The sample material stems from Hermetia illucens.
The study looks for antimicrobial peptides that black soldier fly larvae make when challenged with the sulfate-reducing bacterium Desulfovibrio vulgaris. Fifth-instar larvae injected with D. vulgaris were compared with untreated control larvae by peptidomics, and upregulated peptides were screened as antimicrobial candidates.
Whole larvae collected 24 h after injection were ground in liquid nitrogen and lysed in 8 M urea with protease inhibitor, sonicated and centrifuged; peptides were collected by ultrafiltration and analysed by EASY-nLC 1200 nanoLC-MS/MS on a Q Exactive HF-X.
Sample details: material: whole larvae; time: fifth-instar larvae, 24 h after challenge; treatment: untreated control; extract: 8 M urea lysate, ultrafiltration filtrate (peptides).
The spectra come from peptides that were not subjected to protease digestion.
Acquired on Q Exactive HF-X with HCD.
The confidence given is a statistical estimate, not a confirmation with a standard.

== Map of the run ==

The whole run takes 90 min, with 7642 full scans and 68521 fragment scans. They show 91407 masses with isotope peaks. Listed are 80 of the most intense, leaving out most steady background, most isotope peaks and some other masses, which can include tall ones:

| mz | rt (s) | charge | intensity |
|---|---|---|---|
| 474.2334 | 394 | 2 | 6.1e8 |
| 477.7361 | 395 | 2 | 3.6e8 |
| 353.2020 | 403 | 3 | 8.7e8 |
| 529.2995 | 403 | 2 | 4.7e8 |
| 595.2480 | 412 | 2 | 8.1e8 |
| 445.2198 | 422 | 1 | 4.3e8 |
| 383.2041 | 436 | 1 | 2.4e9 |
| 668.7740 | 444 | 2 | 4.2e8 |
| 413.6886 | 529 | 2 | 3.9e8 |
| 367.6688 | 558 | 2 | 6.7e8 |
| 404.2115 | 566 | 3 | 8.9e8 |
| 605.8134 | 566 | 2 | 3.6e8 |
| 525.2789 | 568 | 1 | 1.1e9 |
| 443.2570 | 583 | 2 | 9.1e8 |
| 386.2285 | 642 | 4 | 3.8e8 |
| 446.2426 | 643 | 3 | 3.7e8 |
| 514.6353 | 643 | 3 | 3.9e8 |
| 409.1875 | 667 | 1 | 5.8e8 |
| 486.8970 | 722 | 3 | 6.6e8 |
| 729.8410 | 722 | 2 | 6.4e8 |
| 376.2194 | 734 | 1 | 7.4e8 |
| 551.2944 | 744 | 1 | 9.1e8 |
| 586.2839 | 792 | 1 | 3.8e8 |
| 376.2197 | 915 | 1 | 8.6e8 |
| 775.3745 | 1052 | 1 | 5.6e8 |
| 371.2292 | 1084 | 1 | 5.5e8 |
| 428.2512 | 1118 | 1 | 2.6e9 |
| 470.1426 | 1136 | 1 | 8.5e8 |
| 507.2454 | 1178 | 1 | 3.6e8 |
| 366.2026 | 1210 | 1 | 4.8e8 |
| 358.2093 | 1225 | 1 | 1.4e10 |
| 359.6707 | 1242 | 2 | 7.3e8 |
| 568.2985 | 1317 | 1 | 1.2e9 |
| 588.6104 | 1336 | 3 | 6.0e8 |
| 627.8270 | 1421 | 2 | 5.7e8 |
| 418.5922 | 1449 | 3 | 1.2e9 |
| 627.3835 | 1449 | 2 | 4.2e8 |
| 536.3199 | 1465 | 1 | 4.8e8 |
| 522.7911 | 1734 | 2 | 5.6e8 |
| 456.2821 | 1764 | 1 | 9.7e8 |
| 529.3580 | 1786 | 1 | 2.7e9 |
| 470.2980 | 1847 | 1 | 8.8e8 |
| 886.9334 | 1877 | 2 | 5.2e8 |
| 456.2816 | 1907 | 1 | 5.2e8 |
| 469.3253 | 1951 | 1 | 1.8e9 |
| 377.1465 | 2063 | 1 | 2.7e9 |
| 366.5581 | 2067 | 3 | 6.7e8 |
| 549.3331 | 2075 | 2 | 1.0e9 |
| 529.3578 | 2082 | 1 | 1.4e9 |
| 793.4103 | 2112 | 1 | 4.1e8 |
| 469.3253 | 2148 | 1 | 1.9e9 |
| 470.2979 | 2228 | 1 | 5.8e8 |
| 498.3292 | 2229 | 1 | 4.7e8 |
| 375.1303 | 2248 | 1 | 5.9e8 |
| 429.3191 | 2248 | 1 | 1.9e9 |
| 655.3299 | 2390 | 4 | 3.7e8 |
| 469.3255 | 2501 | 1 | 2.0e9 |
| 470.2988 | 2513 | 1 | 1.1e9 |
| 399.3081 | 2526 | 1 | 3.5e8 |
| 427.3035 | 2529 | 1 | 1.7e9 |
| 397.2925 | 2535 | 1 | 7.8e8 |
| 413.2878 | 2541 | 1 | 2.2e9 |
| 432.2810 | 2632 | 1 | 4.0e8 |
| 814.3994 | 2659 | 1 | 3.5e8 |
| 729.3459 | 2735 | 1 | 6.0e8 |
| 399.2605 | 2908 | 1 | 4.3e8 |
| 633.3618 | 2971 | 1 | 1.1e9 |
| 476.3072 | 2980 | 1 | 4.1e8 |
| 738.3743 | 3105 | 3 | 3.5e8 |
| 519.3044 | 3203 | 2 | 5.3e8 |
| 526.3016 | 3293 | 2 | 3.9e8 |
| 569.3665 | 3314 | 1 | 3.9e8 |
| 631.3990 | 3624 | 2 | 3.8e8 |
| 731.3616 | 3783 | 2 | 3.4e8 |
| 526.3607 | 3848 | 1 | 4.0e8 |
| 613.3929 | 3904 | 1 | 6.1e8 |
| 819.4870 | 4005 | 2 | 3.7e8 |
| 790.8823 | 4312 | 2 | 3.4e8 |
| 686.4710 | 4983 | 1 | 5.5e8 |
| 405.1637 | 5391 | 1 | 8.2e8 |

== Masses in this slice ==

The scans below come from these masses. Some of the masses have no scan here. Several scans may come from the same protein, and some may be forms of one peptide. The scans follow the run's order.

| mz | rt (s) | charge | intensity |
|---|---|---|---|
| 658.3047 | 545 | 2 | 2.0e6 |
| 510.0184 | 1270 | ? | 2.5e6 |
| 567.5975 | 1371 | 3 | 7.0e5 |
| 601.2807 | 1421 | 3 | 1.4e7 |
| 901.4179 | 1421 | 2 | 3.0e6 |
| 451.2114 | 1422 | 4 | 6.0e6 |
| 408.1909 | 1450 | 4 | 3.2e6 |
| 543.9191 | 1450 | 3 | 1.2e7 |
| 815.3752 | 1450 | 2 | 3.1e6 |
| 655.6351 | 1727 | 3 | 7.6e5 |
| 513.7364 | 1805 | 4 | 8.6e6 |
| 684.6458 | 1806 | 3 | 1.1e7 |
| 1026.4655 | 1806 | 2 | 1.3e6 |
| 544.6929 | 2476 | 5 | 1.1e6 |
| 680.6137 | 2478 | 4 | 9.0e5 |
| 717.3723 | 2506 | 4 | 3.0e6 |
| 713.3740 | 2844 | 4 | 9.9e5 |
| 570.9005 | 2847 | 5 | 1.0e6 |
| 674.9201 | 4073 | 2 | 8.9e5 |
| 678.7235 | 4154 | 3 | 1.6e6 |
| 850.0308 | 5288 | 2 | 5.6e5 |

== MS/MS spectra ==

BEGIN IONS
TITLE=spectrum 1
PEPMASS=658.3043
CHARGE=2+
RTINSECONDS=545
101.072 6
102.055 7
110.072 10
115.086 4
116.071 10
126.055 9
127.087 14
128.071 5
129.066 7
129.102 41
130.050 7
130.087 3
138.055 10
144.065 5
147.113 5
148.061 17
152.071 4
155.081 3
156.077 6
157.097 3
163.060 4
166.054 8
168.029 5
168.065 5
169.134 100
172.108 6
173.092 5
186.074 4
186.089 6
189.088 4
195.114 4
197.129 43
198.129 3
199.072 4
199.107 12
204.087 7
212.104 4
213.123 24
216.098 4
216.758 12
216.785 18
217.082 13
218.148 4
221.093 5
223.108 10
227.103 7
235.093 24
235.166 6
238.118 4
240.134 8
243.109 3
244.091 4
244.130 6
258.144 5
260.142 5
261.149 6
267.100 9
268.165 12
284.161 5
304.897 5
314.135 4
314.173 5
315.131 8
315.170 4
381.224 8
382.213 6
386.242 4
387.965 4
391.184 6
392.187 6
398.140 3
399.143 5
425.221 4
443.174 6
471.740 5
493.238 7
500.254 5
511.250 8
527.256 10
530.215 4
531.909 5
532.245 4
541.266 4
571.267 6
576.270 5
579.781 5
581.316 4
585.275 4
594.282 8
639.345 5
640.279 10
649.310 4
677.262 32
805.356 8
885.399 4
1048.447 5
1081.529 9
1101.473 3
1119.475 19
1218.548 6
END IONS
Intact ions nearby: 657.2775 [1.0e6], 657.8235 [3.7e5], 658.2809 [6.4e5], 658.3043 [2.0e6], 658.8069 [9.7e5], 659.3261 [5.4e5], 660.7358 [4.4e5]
Labelled peaks:
* 148.061 = y1 +E
* 235.093 = y2 +S
* 677.262 = y6
* 805.356 = y7 +K
* 1048.447 = y9 +NE
* 1119.475 = y10 +A
* 1218.548 = y11 +V
* 197.129 = b2 +PV
* 268.165 = b3 +A
* 382.213 = b4 +N
* 511.250 = b5 +E
* 639.345 = b6 +K
* 1081.529 = b10
* 541.266 = b10++
* 130.050 = y1-H2O
* 217.082 = y2-H2O
* 1101.473 = y10-H2O
* 493.238 = b5-H2O
* 576.270 = b11-NH3++
* 169.134 = a2
* 314.135 = internal-PES
* 315.131 = internal-ANE
* 102.055 = immonium E
Top candidate: PVANEKPESESE
Match probability: 0.99
Could also be: n/a
Source protein: NodB homology domain-containing protein (HERILL_LOCUS11703, A0A7R8UZ18)

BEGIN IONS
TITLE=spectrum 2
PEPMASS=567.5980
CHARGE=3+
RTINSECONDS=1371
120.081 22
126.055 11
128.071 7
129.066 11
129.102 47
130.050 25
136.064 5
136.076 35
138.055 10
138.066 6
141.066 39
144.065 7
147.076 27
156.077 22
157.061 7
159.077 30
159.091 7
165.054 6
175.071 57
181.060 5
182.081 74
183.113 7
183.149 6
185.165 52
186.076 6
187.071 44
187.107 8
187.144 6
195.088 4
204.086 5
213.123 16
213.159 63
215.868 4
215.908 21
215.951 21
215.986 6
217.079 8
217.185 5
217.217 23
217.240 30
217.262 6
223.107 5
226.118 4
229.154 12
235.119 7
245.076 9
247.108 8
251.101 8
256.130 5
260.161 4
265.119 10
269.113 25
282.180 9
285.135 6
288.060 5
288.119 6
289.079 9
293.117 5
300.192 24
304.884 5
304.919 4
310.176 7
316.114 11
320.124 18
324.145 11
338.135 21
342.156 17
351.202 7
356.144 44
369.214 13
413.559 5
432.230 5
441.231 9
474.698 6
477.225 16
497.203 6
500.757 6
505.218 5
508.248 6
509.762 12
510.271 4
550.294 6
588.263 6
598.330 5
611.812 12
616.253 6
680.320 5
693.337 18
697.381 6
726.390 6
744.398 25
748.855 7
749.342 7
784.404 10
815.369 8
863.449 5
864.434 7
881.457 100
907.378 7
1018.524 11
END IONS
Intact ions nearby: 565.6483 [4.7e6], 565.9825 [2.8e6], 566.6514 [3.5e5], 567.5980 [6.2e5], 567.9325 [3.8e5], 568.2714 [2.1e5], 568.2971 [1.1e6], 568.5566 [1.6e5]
Labelled peaks:
* 156.077 = y1 +H
* 697.381 = y6
* 784.404 = y7 +S
* 881.457 = y8 +P
* 441.231 = y8++
* 1018.524 = y9 +H
* 509.762 = y9++
* 611.812 = y11++ +GF
* 693.337 = y12++ +Y
* 815.369 = y14++ +DE
* 187.071 = b2 +AD
* 316.114 = b3 +E
* 138.066 = y1-H2O
* 863.449 = y8-H2O
* 864.434 = y8-NH3
* 432.230 = y8-H2O++
* 500.757 = y9-H2O++
* 748.855 = y13-H2O++
* 749.342 = y13-NH3++
* 159.077 = a2
* 288.119 = a3
* 342.156 = internal-GFH
* 497.203 = internal-EYGF
* 505.218 = internal-YGFH
* 120.081 = immonium F
* 136.076 = immonium Y
Top candidate: ADEYGFHPSGTNIRH
Match probability: 0.99
Could also be: n/a
Source protein: Pupal cuticle protein Edg-78E (HERILL_LOCUS13171, A0A7R8V1E0)

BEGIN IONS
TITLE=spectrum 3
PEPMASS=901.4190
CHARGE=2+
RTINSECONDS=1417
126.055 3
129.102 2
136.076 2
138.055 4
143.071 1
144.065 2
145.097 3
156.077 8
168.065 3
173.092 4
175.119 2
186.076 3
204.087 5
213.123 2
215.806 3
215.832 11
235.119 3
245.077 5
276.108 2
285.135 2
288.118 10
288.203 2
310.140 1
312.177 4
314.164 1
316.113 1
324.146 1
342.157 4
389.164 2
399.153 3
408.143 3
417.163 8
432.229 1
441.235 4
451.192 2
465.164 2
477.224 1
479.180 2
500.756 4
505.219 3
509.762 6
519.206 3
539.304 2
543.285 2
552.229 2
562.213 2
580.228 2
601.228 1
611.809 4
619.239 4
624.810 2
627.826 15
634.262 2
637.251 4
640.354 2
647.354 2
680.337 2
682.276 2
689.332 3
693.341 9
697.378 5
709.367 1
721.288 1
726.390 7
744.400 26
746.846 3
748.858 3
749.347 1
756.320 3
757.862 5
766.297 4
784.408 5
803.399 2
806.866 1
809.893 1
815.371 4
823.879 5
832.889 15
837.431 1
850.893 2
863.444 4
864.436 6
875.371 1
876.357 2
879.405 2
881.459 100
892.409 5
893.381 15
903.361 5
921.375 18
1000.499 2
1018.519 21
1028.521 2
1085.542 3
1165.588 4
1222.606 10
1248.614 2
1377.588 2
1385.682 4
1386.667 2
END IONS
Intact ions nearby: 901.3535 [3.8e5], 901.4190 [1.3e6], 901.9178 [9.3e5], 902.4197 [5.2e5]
Relative to scan 2, the neutral mass is about 101.05 Da heavier. Recurring here: scan 2's y7, y8, y8++, y9, y9++, y11++, y12++ and y14++. Shifted by that mass: scan 2's b2 to 288.118 (b3 here), b3 to 417.163 (b4 here).
Labelled peaks:
* 156.077 = y1 +H
* 312.177 = y2 +R
* 539.304 = y4 +NI
* 640.354 = y5 +T
* 697.378 = y6 +G
* 784.408 = y7 +S
* 881.459 = y8 +P
* 441.235 = y8++
* 1018.519 = y9 +H
* 509.762 = y9++
* 1165.588 = y10 +F
* 1222.606 = y11 +G
* 611.809 = y11++
* 1385.682 = y12 +Y
* 693.341 = y12++
* 757.862 = y13++ +E
* 815.371 = y14++ +D
* 850.893 = y15++ +A
* 173.092 = b2 +TA
* 288.118 = b3 +D
* 417.163 = b4 +E
* 580.228 = b5 +Y
* 637.251 = b6 +G
* 921.375 = b8 +FH
* 1377.588 = b13
* 823.879 = b15++ +IR
* 863.444 = y8-H2O
* 864.436 = y8-NH3
* 432.229 = y8-H2O++
* 1000.499 = y9-H2O
* 500.756 = y9-H2O++
* 748.858 = y13-H2O++
* 749.347 = y13-NH3++
* 806.866 = y14-NH3++
* 399.153 = b4-H2O
* 562.213 = b5-H2O
* 619.239 = b6-H2O
* 766.297 = b7-H2O
* 903.361 = b8-H2O
* 145.097 = a2
* 389.164 = a4
* 552.229 = a5
* 893.381 = a8
* 892.409 = prec-H2O++
* 235.119 = internal-HP
* 245.077 = internal-DE
* 285.135 = internal-FH
* 316.113 = internal-ADE
* 342.157 = internal-GFH
* 408.143 = internal-DEY
* 465.164 = internal-DEYG
* 479.180 = internal-ADEY
* 505.219 = internal-YGFH
* 136.076 = immonium Y
Top candidate: TADEYGFHPSGTNIRH
Match probability: 0.99
Could also be: n/a
Source protein: Pupal cuticle protein Edg-78E (HERILL_LOCUS13171, A0A7R8V1E0)

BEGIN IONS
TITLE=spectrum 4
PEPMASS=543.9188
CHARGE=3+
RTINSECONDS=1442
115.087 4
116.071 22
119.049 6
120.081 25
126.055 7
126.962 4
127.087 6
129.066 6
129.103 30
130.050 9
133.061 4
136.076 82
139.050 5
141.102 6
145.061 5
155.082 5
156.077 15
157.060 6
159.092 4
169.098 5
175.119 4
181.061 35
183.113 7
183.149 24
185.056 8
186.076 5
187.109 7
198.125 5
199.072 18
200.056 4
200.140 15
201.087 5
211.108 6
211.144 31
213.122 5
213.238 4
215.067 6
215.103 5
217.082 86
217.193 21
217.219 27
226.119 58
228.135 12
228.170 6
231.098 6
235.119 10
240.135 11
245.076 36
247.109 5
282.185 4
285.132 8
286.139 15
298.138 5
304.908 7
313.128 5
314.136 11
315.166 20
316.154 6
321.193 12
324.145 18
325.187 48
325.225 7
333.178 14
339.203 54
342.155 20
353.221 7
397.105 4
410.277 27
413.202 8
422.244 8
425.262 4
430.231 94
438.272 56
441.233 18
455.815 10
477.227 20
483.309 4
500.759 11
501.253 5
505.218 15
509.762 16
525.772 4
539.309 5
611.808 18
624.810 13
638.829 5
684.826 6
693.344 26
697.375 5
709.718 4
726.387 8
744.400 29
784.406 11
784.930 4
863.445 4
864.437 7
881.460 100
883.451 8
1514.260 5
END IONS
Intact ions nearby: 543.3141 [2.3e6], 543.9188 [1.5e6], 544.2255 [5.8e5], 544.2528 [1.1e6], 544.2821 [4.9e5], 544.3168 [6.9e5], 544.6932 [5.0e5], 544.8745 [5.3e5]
Against scan 2, the neutral mass is about 71.04 Da lighter. Shared peaks include scan 2's y1, y6, y7, y8, y8++, y9++, y11++ and y12++. Moved by the same mass: that scan's b3 to 245.076 (b2 here).
Labelled peaks:
* 156.077 = y1 +H
* 425.262 = y3 +IR
* 539.309 = y4 +N
* 697.375 = y6 +GT
* 784.406 = y7 +S
* 881.460 = y8 +P
* 441.233 = y8++
* 509.762 = y9++ +H
* 611.808 = y11++ +GF
* 693.344 = y12++ +Y
* 245.076 = b2 +DE
* 863.445 = y8-H2O
* 864.437 = y8-NH3
* 500.759 = y9-H2O++
* 501.253 = y9-NH3++
* 684.826 = y12-NH3++
* 217.082 = a2
* 342.155 = internal-GFH
* 505.218 = internal-YGFH
* 120.081 = immonium F
* 136.076 = immonium Y
Top candidate: DEYGFHPSGTNIRH
Match probability: 0.99
Could also be: n/a
Source protein: Pupal cuticle protein Edg-78E (HERILL_LOCUS13171, A0A7R8V1E0)

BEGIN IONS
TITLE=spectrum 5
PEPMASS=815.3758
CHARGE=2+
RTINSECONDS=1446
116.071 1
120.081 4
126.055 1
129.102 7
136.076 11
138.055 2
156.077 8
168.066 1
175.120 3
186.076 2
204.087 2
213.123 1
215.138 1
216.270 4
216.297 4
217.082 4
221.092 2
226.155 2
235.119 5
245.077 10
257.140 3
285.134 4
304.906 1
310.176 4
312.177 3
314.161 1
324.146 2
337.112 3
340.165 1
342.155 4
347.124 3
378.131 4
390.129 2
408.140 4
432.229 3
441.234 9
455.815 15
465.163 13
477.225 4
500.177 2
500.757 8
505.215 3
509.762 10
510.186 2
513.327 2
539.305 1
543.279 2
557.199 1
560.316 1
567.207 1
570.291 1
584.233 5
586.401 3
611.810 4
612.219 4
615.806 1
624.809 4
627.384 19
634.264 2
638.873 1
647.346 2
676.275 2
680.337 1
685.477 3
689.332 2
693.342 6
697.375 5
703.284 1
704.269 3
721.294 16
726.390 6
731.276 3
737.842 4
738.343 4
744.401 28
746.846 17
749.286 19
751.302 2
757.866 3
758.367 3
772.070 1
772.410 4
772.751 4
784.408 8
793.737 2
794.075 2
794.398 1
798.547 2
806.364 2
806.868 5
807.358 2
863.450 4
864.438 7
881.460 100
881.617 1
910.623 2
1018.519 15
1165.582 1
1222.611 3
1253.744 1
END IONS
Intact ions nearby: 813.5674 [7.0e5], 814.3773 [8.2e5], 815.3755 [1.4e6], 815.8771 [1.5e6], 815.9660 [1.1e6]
The same neutral mass as scan 4, in a different charge state and at about the same time. Shared peaks include scan 4's y4, y6, y7, y8, y8++, y9++, y11++ and y12++.
Labelled peaks:
* 156.077 = y1 +H
* 312.177 = y2 +R
* 539.305 = y4 +NI
* 697.375 = y6 +GT
* 784.408 = y7 +S
* 881.460 = y8 +P
* 441.234 = y8++
* 1018.519 = y9 +H
* 509.762 = y9++
* 1165.582 = y10 +F
* 1222.611 = y11 +G
* 611.810 = y11++
* 693.342 = y12++ +Y
* 757.866 = y13++ +E
* 245.077 = b2 +DE
* 408.140 = b3 +Y
* 465.163 = b4 +G
* 749.286 = b6 +FH
* 737.842 = b13++
* 863.450 = y8-H2O
* 864.438 = y8-NH3
* 432.229 = y8-H2O++
* 500.757 = y9-H2O++
* 390.129 = b3-H2O
* 731.276 = b6-H2O
* 217.082 = a2
* 721.294 = a6
* 806.364 = prec-H2O++
* 806.868 = prec-NH3++
* 221.092 = internal-YG
* 235.119 = internal-HP
* 257.140 = internal-FH-CO
* 285.134 = internal-FH
* 342.155 = internal-GFH
* 570.291 = internal-PSGTNI
* 120.081 = immonium F
* 136.076 = immonium Y
* 738.343 = b13++ iso1
* 758.367 = y13++ iso1
Top candidate: DEYGFHPSGTNIRH
Match probability: 0.99
Could also be: n/a
Source protein: Pupal cuticle protein Edg-78E (HERILL_LOCUS13171, A0A7R8V1E0)

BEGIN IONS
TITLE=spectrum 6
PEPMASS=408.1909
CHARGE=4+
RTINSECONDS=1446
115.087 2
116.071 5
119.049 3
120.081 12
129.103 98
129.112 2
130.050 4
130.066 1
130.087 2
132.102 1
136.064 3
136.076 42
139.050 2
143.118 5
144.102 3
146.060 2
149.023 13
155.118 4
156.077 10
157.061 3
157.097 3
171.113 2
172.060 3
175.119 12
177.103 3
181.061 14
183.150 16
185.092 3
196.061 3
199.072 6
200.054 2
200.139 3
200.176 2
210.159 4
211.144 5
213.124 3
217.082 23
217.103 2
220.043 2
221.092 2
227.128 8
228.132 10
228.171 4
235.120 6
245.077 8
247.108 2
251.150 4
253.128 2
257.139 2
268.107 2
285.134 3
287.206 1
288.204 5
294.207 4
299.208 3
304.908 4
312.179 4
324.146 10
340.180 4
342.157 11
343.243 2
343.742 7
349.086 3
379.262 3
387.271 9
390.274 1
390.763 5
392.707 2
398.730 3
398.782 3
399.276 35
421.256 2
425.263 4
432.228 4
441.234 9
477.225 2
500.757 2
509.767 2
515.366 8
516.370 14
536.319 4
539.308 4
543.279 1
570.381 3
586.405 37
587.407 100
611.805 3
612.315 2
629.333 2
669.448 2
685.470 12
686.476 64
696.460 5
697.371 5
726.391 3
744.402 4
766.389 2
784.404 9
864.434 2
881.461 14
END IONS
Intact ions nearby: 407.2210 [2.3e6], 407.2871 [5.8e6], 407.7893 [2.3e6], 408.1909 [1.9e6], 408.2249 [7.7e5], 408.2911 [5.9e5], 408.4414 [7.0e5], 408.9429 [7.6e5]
The same neutral mass as scan 4, in a different charge state and at about the same time. Recurring here: that scan's y3, y4, y6, y7, y8, y8++, y9++ and y11++.
Labelled peaks:
* 156.077 = y1 +H
* 312.179 = y2 +R
* 425.263 = y3 +I
* 539.308 = y4 +N
* 697.371 = y6 +GT
* 784.404 = y7 +S
* 392.707 = y7++
* 881.461 = y8 +P
* 441.234 = y8++
* 509.767 = y9++ +H
* 340.180 = y9+++
* 611.805 = y11++ +GF
* 245.077 = b2 +DE
* 766.389 = y7-H2O
* 864.434 = y8-NH3
* 432.228 = y8-H2O++
* 500.757 = y9-H2O++
* 217.082 = a2
* 120.081 = immonium F
* 136.076 = immonium Y
Top candidate: DEYGFHPSGTNIRH
Match probability: 0.99
Could also be: n/a
Source protein: Pupal cuticle protein Edg-78E (HERILL_LOCUS13171, A0A7R8V1E0)

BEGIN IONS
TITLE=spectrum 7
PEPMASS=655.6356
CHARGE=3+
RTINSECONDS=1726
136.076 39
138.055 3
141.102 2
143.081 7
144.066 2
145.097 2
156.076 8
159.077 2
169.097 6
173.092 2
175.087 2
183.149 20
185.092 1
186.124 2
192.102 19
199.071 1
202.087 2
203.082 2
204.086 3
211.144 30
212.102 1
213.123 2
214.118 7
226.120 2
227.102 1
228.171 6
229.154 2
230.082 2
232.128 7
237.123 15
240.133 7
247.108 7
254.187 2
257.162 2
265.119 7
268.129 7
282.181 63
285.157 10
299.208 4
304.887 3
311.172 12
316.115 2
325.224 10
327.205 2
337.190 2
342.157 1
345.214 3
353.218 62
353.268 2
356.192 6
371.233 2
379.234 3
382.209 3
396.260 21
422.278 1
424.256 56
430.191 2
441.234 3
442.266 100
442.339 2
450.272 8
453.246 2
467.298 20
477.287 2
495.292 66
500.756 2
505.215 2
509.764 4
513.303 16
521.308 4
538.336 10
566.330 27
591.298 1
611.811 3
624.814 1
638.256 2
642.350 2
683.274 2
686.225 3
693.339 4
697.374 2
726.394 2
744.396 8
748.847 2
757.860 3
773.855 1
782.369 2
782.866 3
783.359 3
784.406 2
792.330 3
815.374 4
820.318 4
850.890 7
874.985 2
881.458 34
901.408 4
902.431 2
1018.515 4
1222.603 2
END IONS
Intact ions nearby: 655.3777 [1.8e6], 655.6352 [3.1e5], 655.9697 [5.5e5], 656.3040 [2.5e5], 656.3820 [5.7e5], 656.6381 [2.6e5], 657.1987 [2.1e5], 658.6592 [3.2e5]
Against scan 3, this peptide measures about 163.06 Da heavier. Shared peaks include that scan's y9, y9++, y11, y11++, y12++, y13++, y14++ and y15++.
Labelled peaks:
* 156.076 = y1 +H
* 697.374 = y6
* 784.406 = y7 +S
* 881.458 = y8 +P
* 441.234 = y8++
* 1018.515 = y9 +H
* 509.764 = y9++
* 1222.603 = y11 +GF
* 611.811 = y11++
* 693.339 = y12++ +Y
* 757.860 = y13++ +E
* 815.374 = y14++ +D
* 850.890 = y15++ +A
* 901.408 = y16++ +T
* 265.119 = b2 +YT
* 500.756 = y9-H2O++
* 748.847 = y13-H2O++
* 247.108 = b2-H2O
* 237.123 = a2
* 136.076 = immonium Y
Top candidate: YTADEYGFHPSGTNIRH
Match probability: 0.99
Could also be: n/a
Source protein: Pupal cuticle protein Edg-78E (HERILL_LOCUS13171, A0A7R8V1E0)

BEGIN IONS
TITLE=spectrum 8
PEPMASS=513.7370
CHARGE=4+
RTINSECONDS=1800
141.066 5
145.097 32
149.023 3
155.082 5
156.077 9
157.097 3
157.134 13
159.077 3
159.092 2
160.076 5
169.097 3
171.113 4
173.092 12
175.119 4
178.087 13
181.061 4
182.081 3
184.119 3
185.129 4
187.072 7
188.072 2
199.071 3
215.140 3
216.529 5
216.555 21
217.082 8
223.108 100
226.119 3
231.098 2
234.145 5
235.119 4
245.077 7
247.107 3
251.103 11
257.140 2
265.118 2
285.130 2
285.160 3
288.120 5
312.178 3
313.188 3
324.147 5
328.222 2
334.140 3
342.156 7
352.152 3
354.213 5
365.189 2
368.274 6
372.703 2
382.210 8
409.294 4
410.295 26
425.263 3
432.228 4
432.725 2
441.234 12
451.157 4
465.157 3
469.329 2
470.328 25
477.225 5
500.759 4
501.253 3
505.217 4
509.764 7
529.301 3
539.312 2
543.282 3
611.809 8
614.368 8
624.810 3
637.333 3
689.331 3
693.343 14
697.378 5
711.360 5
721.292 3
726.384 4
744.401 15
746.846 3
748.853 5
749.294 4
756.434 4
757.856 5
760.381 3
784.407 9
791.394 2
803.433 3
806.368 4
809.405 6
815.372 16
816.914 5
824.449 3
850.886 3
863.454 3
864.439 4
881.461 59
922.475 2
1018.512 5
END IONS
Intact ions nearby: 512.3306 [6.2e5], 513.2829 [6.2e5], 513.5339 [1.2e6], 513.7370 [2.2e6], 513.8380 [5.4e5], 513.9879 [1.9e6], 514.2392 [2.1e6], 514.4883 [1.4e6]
Against scan 7, this peptide measures about 87.03 Da heavier. The peaks in common include that scan's y8++, y9, y9++, y11++, y12++, y13++, y14++ and y15++. Shifted by that mass: that scan's b2 to 352.152 (b3 here).
Labelled peaks:
* 156.077 = y1 +H
* 312.178 = y2 +R
* 425.263 = y3 +I
* 539.312 = y4 +N
* 697.378 = y6 +GT
* 784.407 = y7 +S
* 881.461 = y8 +P
* 441.234 = y8++
* 1018.512 = y9 +H
* 509.764 = y9++
* 611.809 = y11++ +GF
* 693.343 = y12++ +Y
* 757.856 = y13++ +E
* 815.372 = y14++ +D
* 850.886 = y15++ +A
* 251.103 = b2 +SY
* 352.152 = b3 +T
* 863.454 = y8-H2O
* 864.439 = y8-NH3
* 432.228 = y8-H2O++
* 432.725 = y8-NH3++
* 500.759 = y9-H2O++
* 501.253 = y9-NH3++
* 748.853 = y13-H2O++
* 806.368 = y14-H2O++
* 334.140 = b3-H2O
* 223.108 = a2
* 141.066 = internal-GT-H2O
* 145.097 = internal-TA-CO
* 155.082 = internal-TA-H2O
* 159.077 = internal-GT
* 173.092 = internal-TA
* 187.072 = internal-AD
* 217.082 = internal-DE-CO
* 235.119 = internal-HP
* 245.077 = internal-DE
* 247.107 = internal-YT-H2O
* 265.118 = internal-YT
* 288.120 = internal-TAD
* 342.156 = internal-GFH
* 505.217 = internal-YGFH
Top candidate: SYTADEYGFHPSGTNIRH
Match probability: 0.99
Could also be: n/a
Source protein: Pupal cuticle protein Edg-78E (HERILL_LOCUS13171, A0A7R8V1E0)

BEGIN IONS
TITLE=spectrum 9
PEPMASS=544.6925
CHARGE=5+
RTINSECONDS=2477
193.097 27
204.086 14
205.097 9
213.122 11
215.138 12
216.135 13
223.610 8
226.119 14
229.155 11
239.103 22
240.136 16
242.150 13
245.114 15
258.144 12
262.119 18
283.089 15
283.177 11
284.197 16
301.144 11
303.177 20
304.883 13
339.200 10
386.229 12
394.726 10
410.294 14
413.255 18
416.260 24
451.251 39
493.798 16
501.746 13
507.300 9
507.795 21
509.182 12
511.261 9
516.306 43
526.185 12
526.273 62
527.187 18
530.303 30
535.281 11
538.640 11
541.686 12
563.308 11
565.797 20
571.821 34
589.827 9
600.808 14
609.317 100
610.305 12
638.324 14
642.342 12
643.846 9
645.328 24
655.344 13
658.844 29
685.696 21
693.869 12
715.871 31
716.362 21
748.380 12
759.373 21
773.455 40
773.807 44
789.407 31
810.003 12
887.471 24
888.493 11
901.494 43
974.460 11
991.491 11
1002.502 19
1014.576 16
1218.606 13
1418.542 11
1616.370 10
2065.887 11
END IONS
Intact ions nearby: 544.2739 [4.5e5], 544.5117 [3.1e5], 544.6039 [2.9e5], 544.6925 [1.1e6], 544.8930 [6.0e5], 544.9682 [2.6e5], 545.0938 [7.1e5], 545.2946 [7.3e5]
Labelled peaks:
* 303.177 = y2 +QR
* 416.260 = y3 +L
* 530.303 = y4 +N
* 645.328 = y5 +D
* 759.373 = y6 +N
* 887.471 = y7 +K
* 1002.502 = y8 +D
* 501.746 = y8++
* 565.797 = y9++ +K
* 609.317 = y10++ +S
* 658.844 = y11++ +V
* 715.871 = y12++ +N
* 789.407 = y13++ +F
* 242.150 = b2 +[Acetyl]-AK
* 901.494 = b8
* 451.251 = b8++
* 1014.576 = b9 +I
* 507.795 = b9++
* 571.821 = b10++ +Q
* 600.808 = y10-NH3++
* 563.308 = b10-NH3++
* 693.869 = b12-NH3++
* 216.135 = internal-KS
* 262.119 = internal-FN
Top candidate: [Acetyl]-AKSTRLAMIQFNVSKDKNDNLQR
Match probability: 0.99
Could also be: n/a
Source protein: omega-amidase (HERILL_LOCUS7309, A0A7R8UPA0)

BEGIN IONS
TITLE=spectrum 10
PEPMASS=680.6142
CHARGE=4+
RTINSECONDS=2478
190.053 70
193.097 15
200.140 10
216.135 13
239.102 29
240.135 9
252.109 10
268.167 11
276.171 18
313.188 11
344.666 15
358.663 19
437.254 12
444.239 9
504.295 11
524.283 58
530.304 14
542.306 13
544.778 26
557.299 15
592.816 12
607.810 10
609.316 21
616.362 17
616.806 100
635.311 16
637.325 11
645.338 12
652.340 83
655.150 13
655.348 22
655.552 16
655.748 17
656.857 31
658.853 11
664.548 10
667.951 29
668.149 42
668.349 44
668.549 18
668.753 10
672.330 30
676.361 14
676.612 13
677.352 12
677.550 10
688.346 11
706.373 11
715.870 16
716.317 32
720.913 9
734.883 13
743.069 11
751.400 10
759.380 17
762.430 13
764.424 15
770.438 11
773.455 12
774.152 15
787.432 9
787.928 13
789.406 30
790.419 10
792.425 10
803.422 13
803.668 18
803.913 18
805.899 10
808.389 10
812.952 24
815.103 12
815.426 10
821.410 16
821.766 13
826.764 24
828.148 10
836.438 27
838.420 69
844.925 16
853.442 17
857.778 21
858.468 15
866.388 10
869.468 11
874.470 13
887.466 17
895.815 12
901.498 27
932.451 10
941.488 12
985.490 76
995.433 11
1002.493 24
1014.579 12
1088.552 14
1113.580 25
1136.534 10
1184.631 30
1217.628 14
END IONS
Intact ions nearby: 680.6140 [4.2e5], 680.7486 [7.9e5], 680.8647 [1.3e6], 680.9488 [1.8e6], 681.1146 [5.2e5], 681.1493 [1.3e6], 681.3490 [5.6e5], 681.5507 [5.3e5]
Same neutral mass as scan 9, at another charge and at about the same time. Recurring here: that scan's y5, y6, y7, y8, y10++, y11++, y12++ and y13++.
Labelled peaks:
* 530.304 = y4
* 645.338 = y5 +D
* 759.380 = y6 +N
* 887.466 = y7 +K
* 444.239 = y7++
* 1002.493 = y8 +D
* 1217.628 = y10 +SK
* 609.316 = y10++
* 658.853 = y11++ +V
* 715.870 = y12++ +N
* 789.406 = y13++ +F
* 853.442 = y14++ +Q
* 826.764 = y21+++
* 869.468 = y22+++ +K
* 770.438 = b7
* 901.498 = b8 +M
* 1014.579 = b9 +I
* 1113.580 = y9-NH3
* 844.925 = y14-NH3++
* 676.361 = prec-NH3++++
* 676.612 = prec-NH3++++ iso1
Top candidate: [Acetyl]-AKSTRLAMIQFNVSKDKNDNLQR
Match probability: 0.95
Could also be: n/a
Source protein: omega-amidase (HERILL_LOCUS7309, A0A7R8UPA0)

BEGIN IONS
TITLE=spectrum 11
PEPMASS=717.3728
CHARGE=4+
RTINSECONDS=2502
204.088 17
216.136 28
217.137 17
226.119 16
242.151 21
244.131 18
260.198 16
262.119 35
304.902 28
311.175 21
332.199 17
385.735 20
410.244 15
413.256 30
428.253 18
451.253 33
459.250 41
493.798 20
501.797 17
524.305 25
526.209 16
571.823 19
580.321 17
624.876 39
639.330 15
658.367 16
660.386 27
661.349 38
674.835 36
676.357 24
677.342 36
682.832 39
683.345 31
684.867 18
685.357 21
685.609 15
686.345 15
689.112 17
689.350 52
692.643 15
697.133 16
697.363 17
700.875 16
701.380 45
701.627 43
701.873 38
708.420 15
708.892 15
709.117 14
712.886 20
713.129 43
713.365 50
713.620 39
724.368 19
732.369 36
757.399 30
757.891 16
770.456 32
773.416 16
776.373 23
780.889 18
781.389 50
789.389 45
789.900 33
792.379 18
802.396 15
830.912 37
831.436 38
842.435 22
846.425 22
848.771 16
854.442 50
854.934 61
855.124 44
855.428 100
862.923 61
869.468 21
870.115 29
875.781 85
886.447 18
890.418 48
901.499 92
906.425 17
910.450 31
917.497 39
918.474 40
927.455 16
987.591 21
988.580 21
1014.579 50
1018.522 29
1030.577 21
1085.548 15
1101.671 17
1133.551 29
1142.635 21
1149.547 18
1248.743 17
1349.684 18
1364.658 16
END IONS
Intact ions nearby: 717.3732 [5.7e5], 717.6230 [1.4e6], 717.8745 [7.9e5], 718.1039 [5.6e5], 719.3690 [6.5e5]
Against scan 10, the neutral mass is about 147.03 Da heavier. Recurring here: scan 10's b7, b8 and b9. Moved by the same mass: scan 10's y4 to 677.342 (y5 here), y5 to 792.379 (y6 here), y6 to 906.425 (y7 here), y8 to 1149.547 (y9 here), y10 to 1364.658 (y11 here).
Labelled peaks:
* 677.342 = y5
* 792.379 = y6 +D
* 906.425 = y7 +N
* 1149.547 = y9 +DK
* 639.330 = y10++ +K
* 1364.658 = y11 +S
* 682.832 = y11++
* 732.369 = y12++ +V
* 789.389 = y13++ +N
* 862.923 = y14++ +F
* 875.781 = y22+++
* 918.474 = y23+++ +K
* 689.112 = y23++++
* 242.151 = b2 +[Acetyl]-AK
* 770.456 = b7
* 385.735 = b7++
* 901.499 = b8 +M
* 451.253 = b8++
* 1014.579 = b9 +I
* 1142.635 = b10 +Q
* 571.823 = b10++
* 780.889 = y13-NH3++
* 311.175 = b3-H2O
* 713.129 = prec-NH3++++
Top candidate: [Acetyl]-AKSTRLAMIQFNVSKDKNDNLQRM[Oxidation]
Match probability: 0.98
Could also be: n/a
Source protein: omega-amidase (HERILL_LOCUS7309, A0A7R8UPA0)

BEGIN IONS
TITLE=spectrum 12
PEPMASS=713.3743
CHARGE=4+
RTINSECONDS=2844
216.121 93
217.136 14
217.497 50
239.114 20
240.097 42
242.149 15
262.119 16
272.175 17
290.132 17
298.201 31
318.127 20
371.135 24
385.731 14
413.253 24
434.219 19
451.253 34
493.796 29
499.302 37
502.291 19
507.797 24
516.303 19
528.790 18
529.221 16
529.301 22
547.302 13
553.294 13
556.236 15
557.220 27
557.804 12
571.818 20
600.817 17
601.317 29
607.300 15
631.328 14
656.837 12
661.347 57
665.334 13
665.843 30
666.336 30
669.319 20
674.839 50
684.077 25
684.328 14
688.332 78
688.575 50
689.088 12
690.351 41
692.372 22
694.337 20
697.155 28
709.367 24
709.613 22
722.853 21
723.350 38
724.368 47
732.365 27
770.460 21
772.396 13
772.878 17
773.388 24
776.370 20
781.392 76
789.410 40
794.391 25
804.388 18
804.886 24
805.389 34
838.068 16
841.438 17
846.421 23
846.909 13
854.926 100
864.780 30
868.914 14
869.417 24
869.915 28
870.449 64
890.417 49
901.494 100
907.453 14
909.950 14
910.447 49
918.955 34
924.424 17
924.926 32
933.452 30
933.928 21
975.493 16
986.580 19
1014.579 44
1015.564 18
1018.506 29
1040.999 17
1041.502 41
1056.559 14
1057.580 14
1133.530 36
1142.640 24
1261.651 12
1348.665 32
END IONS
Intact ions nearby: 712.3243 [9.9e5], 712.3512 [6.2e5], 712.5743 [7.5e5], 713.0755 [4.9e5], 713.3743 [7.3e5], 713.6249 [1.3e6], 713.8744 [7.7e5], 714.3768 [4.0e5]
Relative to scan 11, the neutral mass is about 15.99 Da lighter. Shared peaks include scan 11's b2, b7, b7++, b8, b8++, b9, b10 and b10++. Shifted by that mass, divided by the ion's charge: scan 11's y5 to 661.347, y6 to 776.370, y7 to 890.417, y9 to 1133.530, y10++ to 631.328.
Labelled peaks:
* 434.219 = y3 +QRM
* 547.302 = y4 +L
* 661.347 = y5 +N
* 776.370 = y6 +D
* 890.417 = y7 +N
* 1018.506 = y8 +K
* 1133.530 = y9 +D
* 1261.651 = y10 +K
* 631.328 = y10++
* 1348.665 = y11 +S
* 674.839 = y11++
* 724.368 = y12++ +V
* 781.392 = y13++ +N
* 854.926 = y14++ +F
* 918.955 = y15++ +Q
* 975.493 = y16++ +I
* 1040.999 = y17++ +M
* 694.337 = y17+++
* 841.438 = y21+++
* 870.449 = y22+++ +S
* 242.149 = b2 +[Acetyl]-AK
* 770.460 = b7
* 385.731 = b7++
* 901.494 = b8 +M
* 451.253 = b8++
* 1014.579 = b9 +I
* 507.797 = b9++
* 1142.640 = b10 +Q
* 571.818 = b10++
* 692.372 = b18+++
* 665.843 = y11-H2O++
* 772.396 = y13-H2O++
* 772.878 = y13-NH3++
* 846.421 = y14-NH3++
* 909.950 = y15-H2O++
* 910.447 = y15-NH3++
* 986.580 = a9
* 262.119 = internal-FN
* 1041.502 = y17++ iso1
Top candidate: [Acetyl]-AKSTRLAMIQFNVSKDKNDNLQRM
Match probability: 0.98
Could also be: n/a
Source protein: omega-amidase (HERILL_LOCUS7309, A0A7R8UPA0)

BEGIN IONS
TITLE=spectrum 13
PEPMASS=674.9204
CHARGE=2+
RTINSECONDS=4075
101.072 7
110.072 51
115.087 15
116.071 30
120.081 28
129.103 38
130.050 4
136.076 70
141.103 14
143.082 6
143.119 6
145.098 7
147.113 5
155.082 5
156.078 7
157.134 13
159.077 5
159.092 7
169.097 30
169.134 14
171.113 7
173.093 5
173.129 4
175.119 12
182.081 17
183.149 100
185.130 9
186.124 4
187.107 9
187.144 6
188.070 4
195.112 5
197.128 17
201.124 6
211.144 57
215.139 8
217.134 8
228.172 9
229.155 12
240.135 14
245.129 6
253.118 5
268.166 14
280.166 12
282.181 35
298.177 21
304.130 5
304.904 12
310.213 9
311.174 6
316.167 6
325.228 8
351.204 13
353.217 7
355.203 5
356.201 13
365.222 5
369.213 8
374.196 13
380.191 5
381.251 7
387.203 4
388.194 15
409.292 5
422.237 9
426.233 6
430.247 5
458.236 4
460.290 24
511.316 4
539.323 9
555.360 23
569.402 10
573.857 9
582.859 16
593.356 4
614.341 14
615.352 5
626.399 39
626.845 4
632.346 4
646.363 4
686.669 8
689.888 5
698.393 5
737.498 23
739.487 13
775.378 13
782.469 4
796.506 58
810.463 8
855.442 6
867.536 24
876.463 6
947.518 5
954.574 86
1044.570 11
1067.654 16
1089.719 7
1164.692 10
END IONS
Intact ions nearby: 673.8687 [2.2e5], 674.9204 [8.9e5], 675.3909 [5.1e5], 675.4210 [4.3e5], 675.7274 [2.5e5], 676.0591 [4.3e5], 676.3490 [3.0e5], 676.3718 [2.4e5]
Labelled peaks:
* 175.119 = y1 +R
* 555.360 = y5
* 626.399 = y6 +A
* 739.487 = y7 +I
* 796.506 = y8 +G
* 867.536 = y9 +A
* 954.574 = y10 +S
* 1067.654 = y11 +L
* 582.859 = y12++ +P
* 185.130 = b2 +LA
* 282.181 = b3 +P
* 573.857 = y12-H2O++
* 157.134 = a2
* 268.166 = internal-PIG
* 280.166 = internal-PLS-H2O
* 298.177 = internal-PLS
* 369.213 = internal-APLS
* 381.251 = internal-PIGL
* 426.233 = internal-PLSAG
* 539.323 = internal-PLSAGI
Top candidate: LAPLSAGIAPIGLR
Match probability: 0.99
Could also be: n/a
Source protein: Uncharacterized protein (HERILL_LOCUS4003, A0A7R8UHC0)
Likely interfering peptide: AAPFAAAYTAPIAAPAPVLLK (3+), giving b2 143.082, y1 147.113, b3 240.135, b4 387.203, y5 569.402, y7 737.498

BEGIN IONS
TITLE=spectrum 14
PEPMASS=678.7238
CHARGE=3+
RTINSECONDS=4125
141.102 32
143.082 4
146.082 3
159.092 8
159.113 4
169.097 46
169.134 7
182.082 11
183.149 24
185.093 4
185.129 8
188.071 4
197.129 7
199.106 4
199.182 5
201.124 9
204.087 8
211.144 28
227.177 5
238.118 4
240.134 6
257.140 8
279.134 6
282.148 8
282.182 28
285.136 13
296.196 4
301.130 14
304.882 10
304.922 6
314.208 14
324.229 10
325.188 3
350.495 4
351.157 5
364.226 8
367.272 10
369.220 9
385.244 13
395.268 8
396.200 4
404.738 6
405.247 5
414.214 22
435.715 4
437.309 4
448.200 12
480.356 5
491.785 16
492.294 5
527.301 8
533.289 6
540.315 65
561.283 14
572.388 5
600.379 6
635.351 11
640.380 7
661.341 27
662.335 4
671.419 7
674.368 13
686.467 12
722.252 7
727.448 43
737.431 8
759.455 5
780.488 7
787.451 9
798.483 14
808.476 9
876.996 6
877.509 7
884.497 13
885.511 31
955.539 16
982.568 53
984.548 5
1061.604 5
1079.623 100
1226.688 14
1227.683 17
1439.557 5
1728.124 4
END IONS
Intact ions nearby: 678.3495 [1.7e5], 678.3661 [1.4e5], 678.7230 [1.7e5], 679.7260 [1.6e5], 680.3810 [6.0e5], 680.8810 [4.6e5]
Labelled peaks:
* 727.448 = y7
* 364.226 = y7++
* 798.483 = y8 +A
* 885.511 = y9 +S
* 982.568 = y10 +P
* 491.785 = y10++
* 1079.623 = y11 +P
* 540.315 = y11++
* 1226.688 = y12 +F
* 876.996 = y16++
* 169.097 = b2 +AP
* 282.182 = b3 +L
* 395.268 = b4 +I
* 671.419 = b6 +LY
* 808.476 = b7 +H
* 404.738 = b7++
* 955.539 = b8 +F
* 227.177 = y2-H2O
* 1061.604 = y11-H2O
* 141.102 = a2
* 367.272 = a4
* 143.082 = internal-AA
* 183.149 = internal-PL-CO
* 185.093 = internal-PS
* 185.129 = internal-AL
* 211.144 = internal-PL
* 257.140 = internal-HF-CO
* 285.136 = internal-HF
* 301.130 = internal-YH
* 324.229 = internal-PLI
* 414.214 = internal-LYH
* 437.309 = internal-PLIL
* 448.200 = internal-YHF
* 527.301 = internal-ILYH
* 561.283 = internal-LYHF
* 600.379 = internal-PLILY
* 737.431 = internal-PLILYH
* 1227.683 = y12 iso1
Top candidate: APLILYHFPPSAPSRAALL
Match probability: 0.99
Could also be: n/a
Source protein: Uncharacterized protein (HERILL_LOCUS2921, A0A7R8UFE7)

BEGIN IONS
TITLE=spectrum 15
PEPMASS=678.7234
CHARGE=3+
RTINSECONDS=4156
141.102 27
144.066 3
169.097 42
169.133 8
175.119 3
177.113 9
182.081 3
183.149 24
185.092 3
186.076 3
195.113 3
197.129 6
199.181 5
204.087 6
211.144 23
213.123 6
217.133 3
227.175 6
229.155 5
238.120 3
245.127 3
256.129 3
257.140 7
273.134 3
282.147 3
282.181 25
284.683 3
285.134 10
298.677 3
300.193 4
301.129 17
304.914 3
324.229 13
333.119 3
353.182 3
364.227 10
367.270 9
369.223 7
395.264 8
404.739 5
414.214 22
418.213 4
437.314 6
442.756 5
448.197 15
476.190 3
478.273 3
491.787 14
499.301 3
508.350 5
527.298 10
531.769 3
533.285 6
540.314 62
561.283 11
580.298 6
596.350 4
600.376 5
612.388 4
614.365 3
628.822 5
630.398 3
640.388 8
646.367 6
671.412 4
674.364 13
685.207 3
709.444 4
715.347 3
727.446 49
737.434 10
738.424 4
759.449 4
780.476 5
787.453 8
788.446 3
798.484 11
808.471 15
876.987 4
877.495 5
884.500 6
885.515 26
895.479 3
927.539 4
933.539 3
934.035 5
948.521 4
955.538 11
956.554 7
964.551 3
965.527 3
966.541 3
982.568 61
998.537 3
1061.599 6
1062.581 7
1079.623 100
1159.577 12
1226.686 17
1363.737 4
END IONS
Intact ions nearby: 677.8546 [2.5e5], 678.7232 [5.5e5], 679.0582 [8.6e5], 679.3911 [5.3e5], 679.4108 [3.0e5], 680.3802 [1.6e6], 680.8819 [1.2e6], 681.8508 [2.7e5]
The same precursor as scan 14. Shared peaks include that scan's y8, y9, y10, y10++, y11, y11++, y12 and y16++.
Labelled peaks:
* 630.398 = y6
* 727.446 = y7 +P
* 364.227 = y7++
* 798.484 = y8 +A
* 885.515 = y9 +S
* 982.568 = y10 +P
* 491.787 = y10++
* 1079.623 = y11 +P
* 540.314 = y11++
* 1226.686 = y12 +F
* 1363.737 = y13 +H
* 876.987 = y16++ +ILY
* 933.539 = y17++ +L
* 169.097 = b2 +AP
* 282.181 = b3 +L
* 395.264 = b4 +I
* 508.350 = b5 +L
* 671.412 = b6 +Y
* 808.471 = b7 +H
* 404.739 = b7++
* 955.538 = b8 +F
* 478.273 = b8++
* 227.175 = y2-H2O
* 612.388 = y6-H2O
* 780.476 = y8-H2O
* 964.551 = y10-H2O
* 1061.599 = y11-H2O
* 141.102 = a2
* 367.270 = a4
* 927.539 = a8
* 183.149 = internal-PL-CO
* 185.092 = internal-PS
* 195.113 = internal-PP
* 211.144 = internal-PL
* 217.133 = internal-FP-CO
* 238.120 = internal-PSA-H2O
* 245.127 = internal-FP
* 256.129 = internal-PSA
* 257.140 = internal-HF-CO
* 273.134 = internal-YH-CO
* 282.147 = internal-PPS
* 285.134 = internal-HF
* 301.129 = internal-YH
* 324.229 = internal-PLI
* 353.182 = internal-PPSA
* 414.214 = internal-LYH
* 437.314 = internal-PLIL
* 448.197 = internal-YHF
* 527.298 = internal-ILYH
* 561.283 = internal-LYHF
* 596.350 = internal-PSRAAL
* 600.376 = internal-PLILY
* 737.434 = internal-PLILYH
* 877.495 = y16++ iso1
* 934.035 = y17++ iso1
Top candidate: APLILYHFPPSAPSRAALL
Match probability: 0.99
Could also be: n/a
Source protein: Uncharacterized protein (HERILL_LOCUS2921, A0A7R8UFE7)

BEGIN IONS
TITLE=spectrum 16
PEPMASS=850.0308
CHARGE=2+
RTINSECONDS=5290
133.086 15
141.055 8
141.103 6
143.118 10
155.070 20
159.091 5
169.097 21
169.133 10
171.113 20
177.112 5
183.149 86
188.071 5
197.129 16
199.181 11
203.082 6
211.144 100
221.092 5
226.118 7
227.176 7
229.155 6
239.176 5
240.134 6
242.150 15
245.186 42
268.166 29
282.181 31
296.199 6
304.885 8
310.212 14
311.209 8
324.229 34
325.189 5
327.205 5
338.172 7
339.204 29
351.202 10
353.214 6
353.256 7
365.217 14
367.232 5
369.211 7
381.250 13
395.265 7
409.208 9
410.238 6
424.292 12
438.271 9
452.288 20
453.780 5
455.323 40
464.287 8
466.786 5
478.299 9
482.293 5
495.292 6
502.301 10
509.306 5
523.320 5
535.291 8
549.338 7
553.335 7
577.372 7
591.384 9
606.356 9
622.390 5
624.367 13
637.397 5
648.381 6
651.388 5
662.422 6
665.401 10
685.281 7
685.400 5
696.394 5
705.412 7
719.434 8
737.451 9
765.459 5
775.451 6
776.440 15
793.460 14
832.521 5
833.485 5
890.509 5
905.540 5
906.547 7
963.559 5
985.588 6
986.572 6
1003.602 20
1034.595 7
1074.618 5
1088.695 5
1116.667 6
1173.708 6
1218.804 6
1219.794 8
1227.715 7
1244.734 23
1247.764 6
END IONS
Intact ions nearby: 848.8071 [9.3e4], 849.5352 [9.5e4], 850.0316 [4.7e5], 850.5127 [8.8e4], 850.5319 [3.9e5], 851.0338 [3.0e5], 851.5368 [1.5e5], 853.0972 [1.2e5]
Labelled peaks:
* 245.186 = y2 +LL
* 455.323 = y4 +PL
* 1247.764 = y13
* 171.113 = b2 +GL
* 242.150 = b3 +A
* 339.204 = b4 +P
* 452.288 = b5 +L
* 549.338 = b6 +P
* 662.422 = b7 +L
* 719.434 = b8 +G
* 832.521 = b9 +L
* 1003.602 = b11 +NG
* 1116.667 = b12 +L
* 1173.708 = b13 +G
* 1244.734 = b14 +A
* 227.176 = y2-H2O
* 985.588 = b11-H2O
* 986.572 = b11-NH3
* 1227.715 = b14-NH3
* 143.118 = a2
* 311.209 = a4
* 424.292 = a5
* 226.118 = internal-GAP
* 268.166 = internal-PLG
* 282.181 = internal-LAP
* 324.229 = internal-LPL
* 381.250 = internal-LPLG
* 395.265 = internal-LAPL
* 495.292 = internal-PLGLN
* 591.384 = internal-PLPLGL
Top candidate: GLAPLPLGLNGLGAPLLL
Match probability: 0.99
Could also be: n/a
Source protein: Uncharacterized protein (HERILL_LOCUS4003, A0A7R8UHC0)

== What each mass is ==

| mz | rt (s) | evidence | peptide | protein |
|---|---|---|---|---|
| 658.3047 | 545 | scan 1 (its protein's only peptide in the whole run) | PVANEKPESESE | NodB homology domain-containing protein (A0A7R8UZ18) (rests on one peptide) |
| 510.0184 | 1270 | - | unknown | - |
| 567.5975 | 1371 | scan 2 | ADEYGFHPSGTNIRH | Pupal cuticle protein Edg-78E (A0A7R8V1E0) |
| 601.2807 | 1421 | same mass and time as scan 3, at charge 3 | TADEYGFHPSGTNIRH | Pupal cuticle protein Edg-78E (A0A7R8V1E0) |
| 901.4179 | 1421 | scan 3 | TADEYGFHPSGTNIRH | Pupal cuticle protein Edg-78E (A0A7R8V1E0) |
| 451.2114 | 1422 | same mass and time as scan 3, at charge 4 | TADEYGFHPSGTNIRH | Pupal cuticle protein Edg-78E (A0A7R8V1E0) |
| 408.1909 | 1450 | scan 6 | DEYGFHPSGTNIRH | Pupal cuticle protein Edg-78E (A0A7R8V1E0) |
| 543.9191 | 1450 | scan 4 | DEYGFHPSGTNIRH | Pupal cuticle protein Edg-78E (A0A7R8V1E0) |
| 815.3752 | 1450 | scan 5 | DEYGFHPSGTNIRH | Pupal cuticle protein Edg-78E (A0A7R8V1E0) |
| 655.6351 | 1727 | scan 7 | YTADEYGFHPSGTNIRH | Pupal cuticle protein Edg-78E (A0A7R8V1E0) |
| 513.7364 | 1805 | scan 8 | SYTADEYGFHPSGTNIRH | Pupal cuticle protein Edg-78E (A0A7R8V1E0) |
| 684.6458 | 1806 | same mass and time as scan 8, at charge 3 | SYTADEYGFHPSGTNIRH | Pupal cuticle protein Edg-78E (A0A7R8V1E0) |
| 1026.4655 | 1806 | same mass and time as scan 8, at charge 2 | SYTADEYGFHPSGTNIRH | Pupal cuticle protein Edg-78E (A0A7R8V1E0) |
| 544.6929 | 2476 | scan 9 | [Acetyl]-AKSTRLAMIQFNVSKDKNDNLQR | omega-amidase (A0A7R8UPA0) |
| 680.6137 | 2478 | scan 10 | [Acetyl]-AKSTRLAMIQFNVSKDKNDNLQR | omega-amidase (A0A7R8UPA0) |
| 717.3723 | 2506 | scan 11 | [Acetyl]-AKSTRLAMIQFNVSKDKNDNLQRM[Oxidation] | omega-amidase (A0A7R8UPA0) |
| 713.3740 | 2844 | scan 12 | [Acetyl]-AKSTRLAMIQFNVSKDKNDNLQRM | omega-amidase (A0A7R8UPA0) |
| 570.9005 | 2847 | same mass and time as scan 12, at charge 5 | [Acetyl]-AKSTRLAMIQFNVSKDKNDNLQRM | omega-amidase (A0A7R8UPA0) |
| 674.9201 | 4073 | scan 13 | LAPLSAGIAPIGLR | Uncharacterized protein (A0A7R8UHC0) |
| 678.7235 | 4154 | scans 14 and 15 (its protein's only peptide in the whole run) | APLILYHFPPSAPSRAALL | Uncharacterized protein (A0A7R8UFE7) (rests on one peptide) |
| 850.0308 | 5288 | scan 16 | GLAPLPLGLNGLGAPLLL | Uncharacterized protein (A0A7R8UHC0) |

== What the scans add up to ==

- Scans 2, 3, 4, 5, 6, 7 and 8: 5 peptides of Pupal cuticle protein Edg-78E (HERILL_LOCUS13171, A0A7R8V1E0). These scans cover residues 83-100 of its 100 residues.
- Scans 9, 10, 11 and 12: 2 peptides of omega-amidase (HERILL_LOCUS7309, A0A7R8UPA0). These scans cover residues 2-25 of its 279 residues.
- Scans 13 and 16: 2 peptides of Uncharacterized protein (HERILL_LOCUS4003, A0A7R8UHC0). These scans cover residues 82-95 and 108-125 of its 129 residues.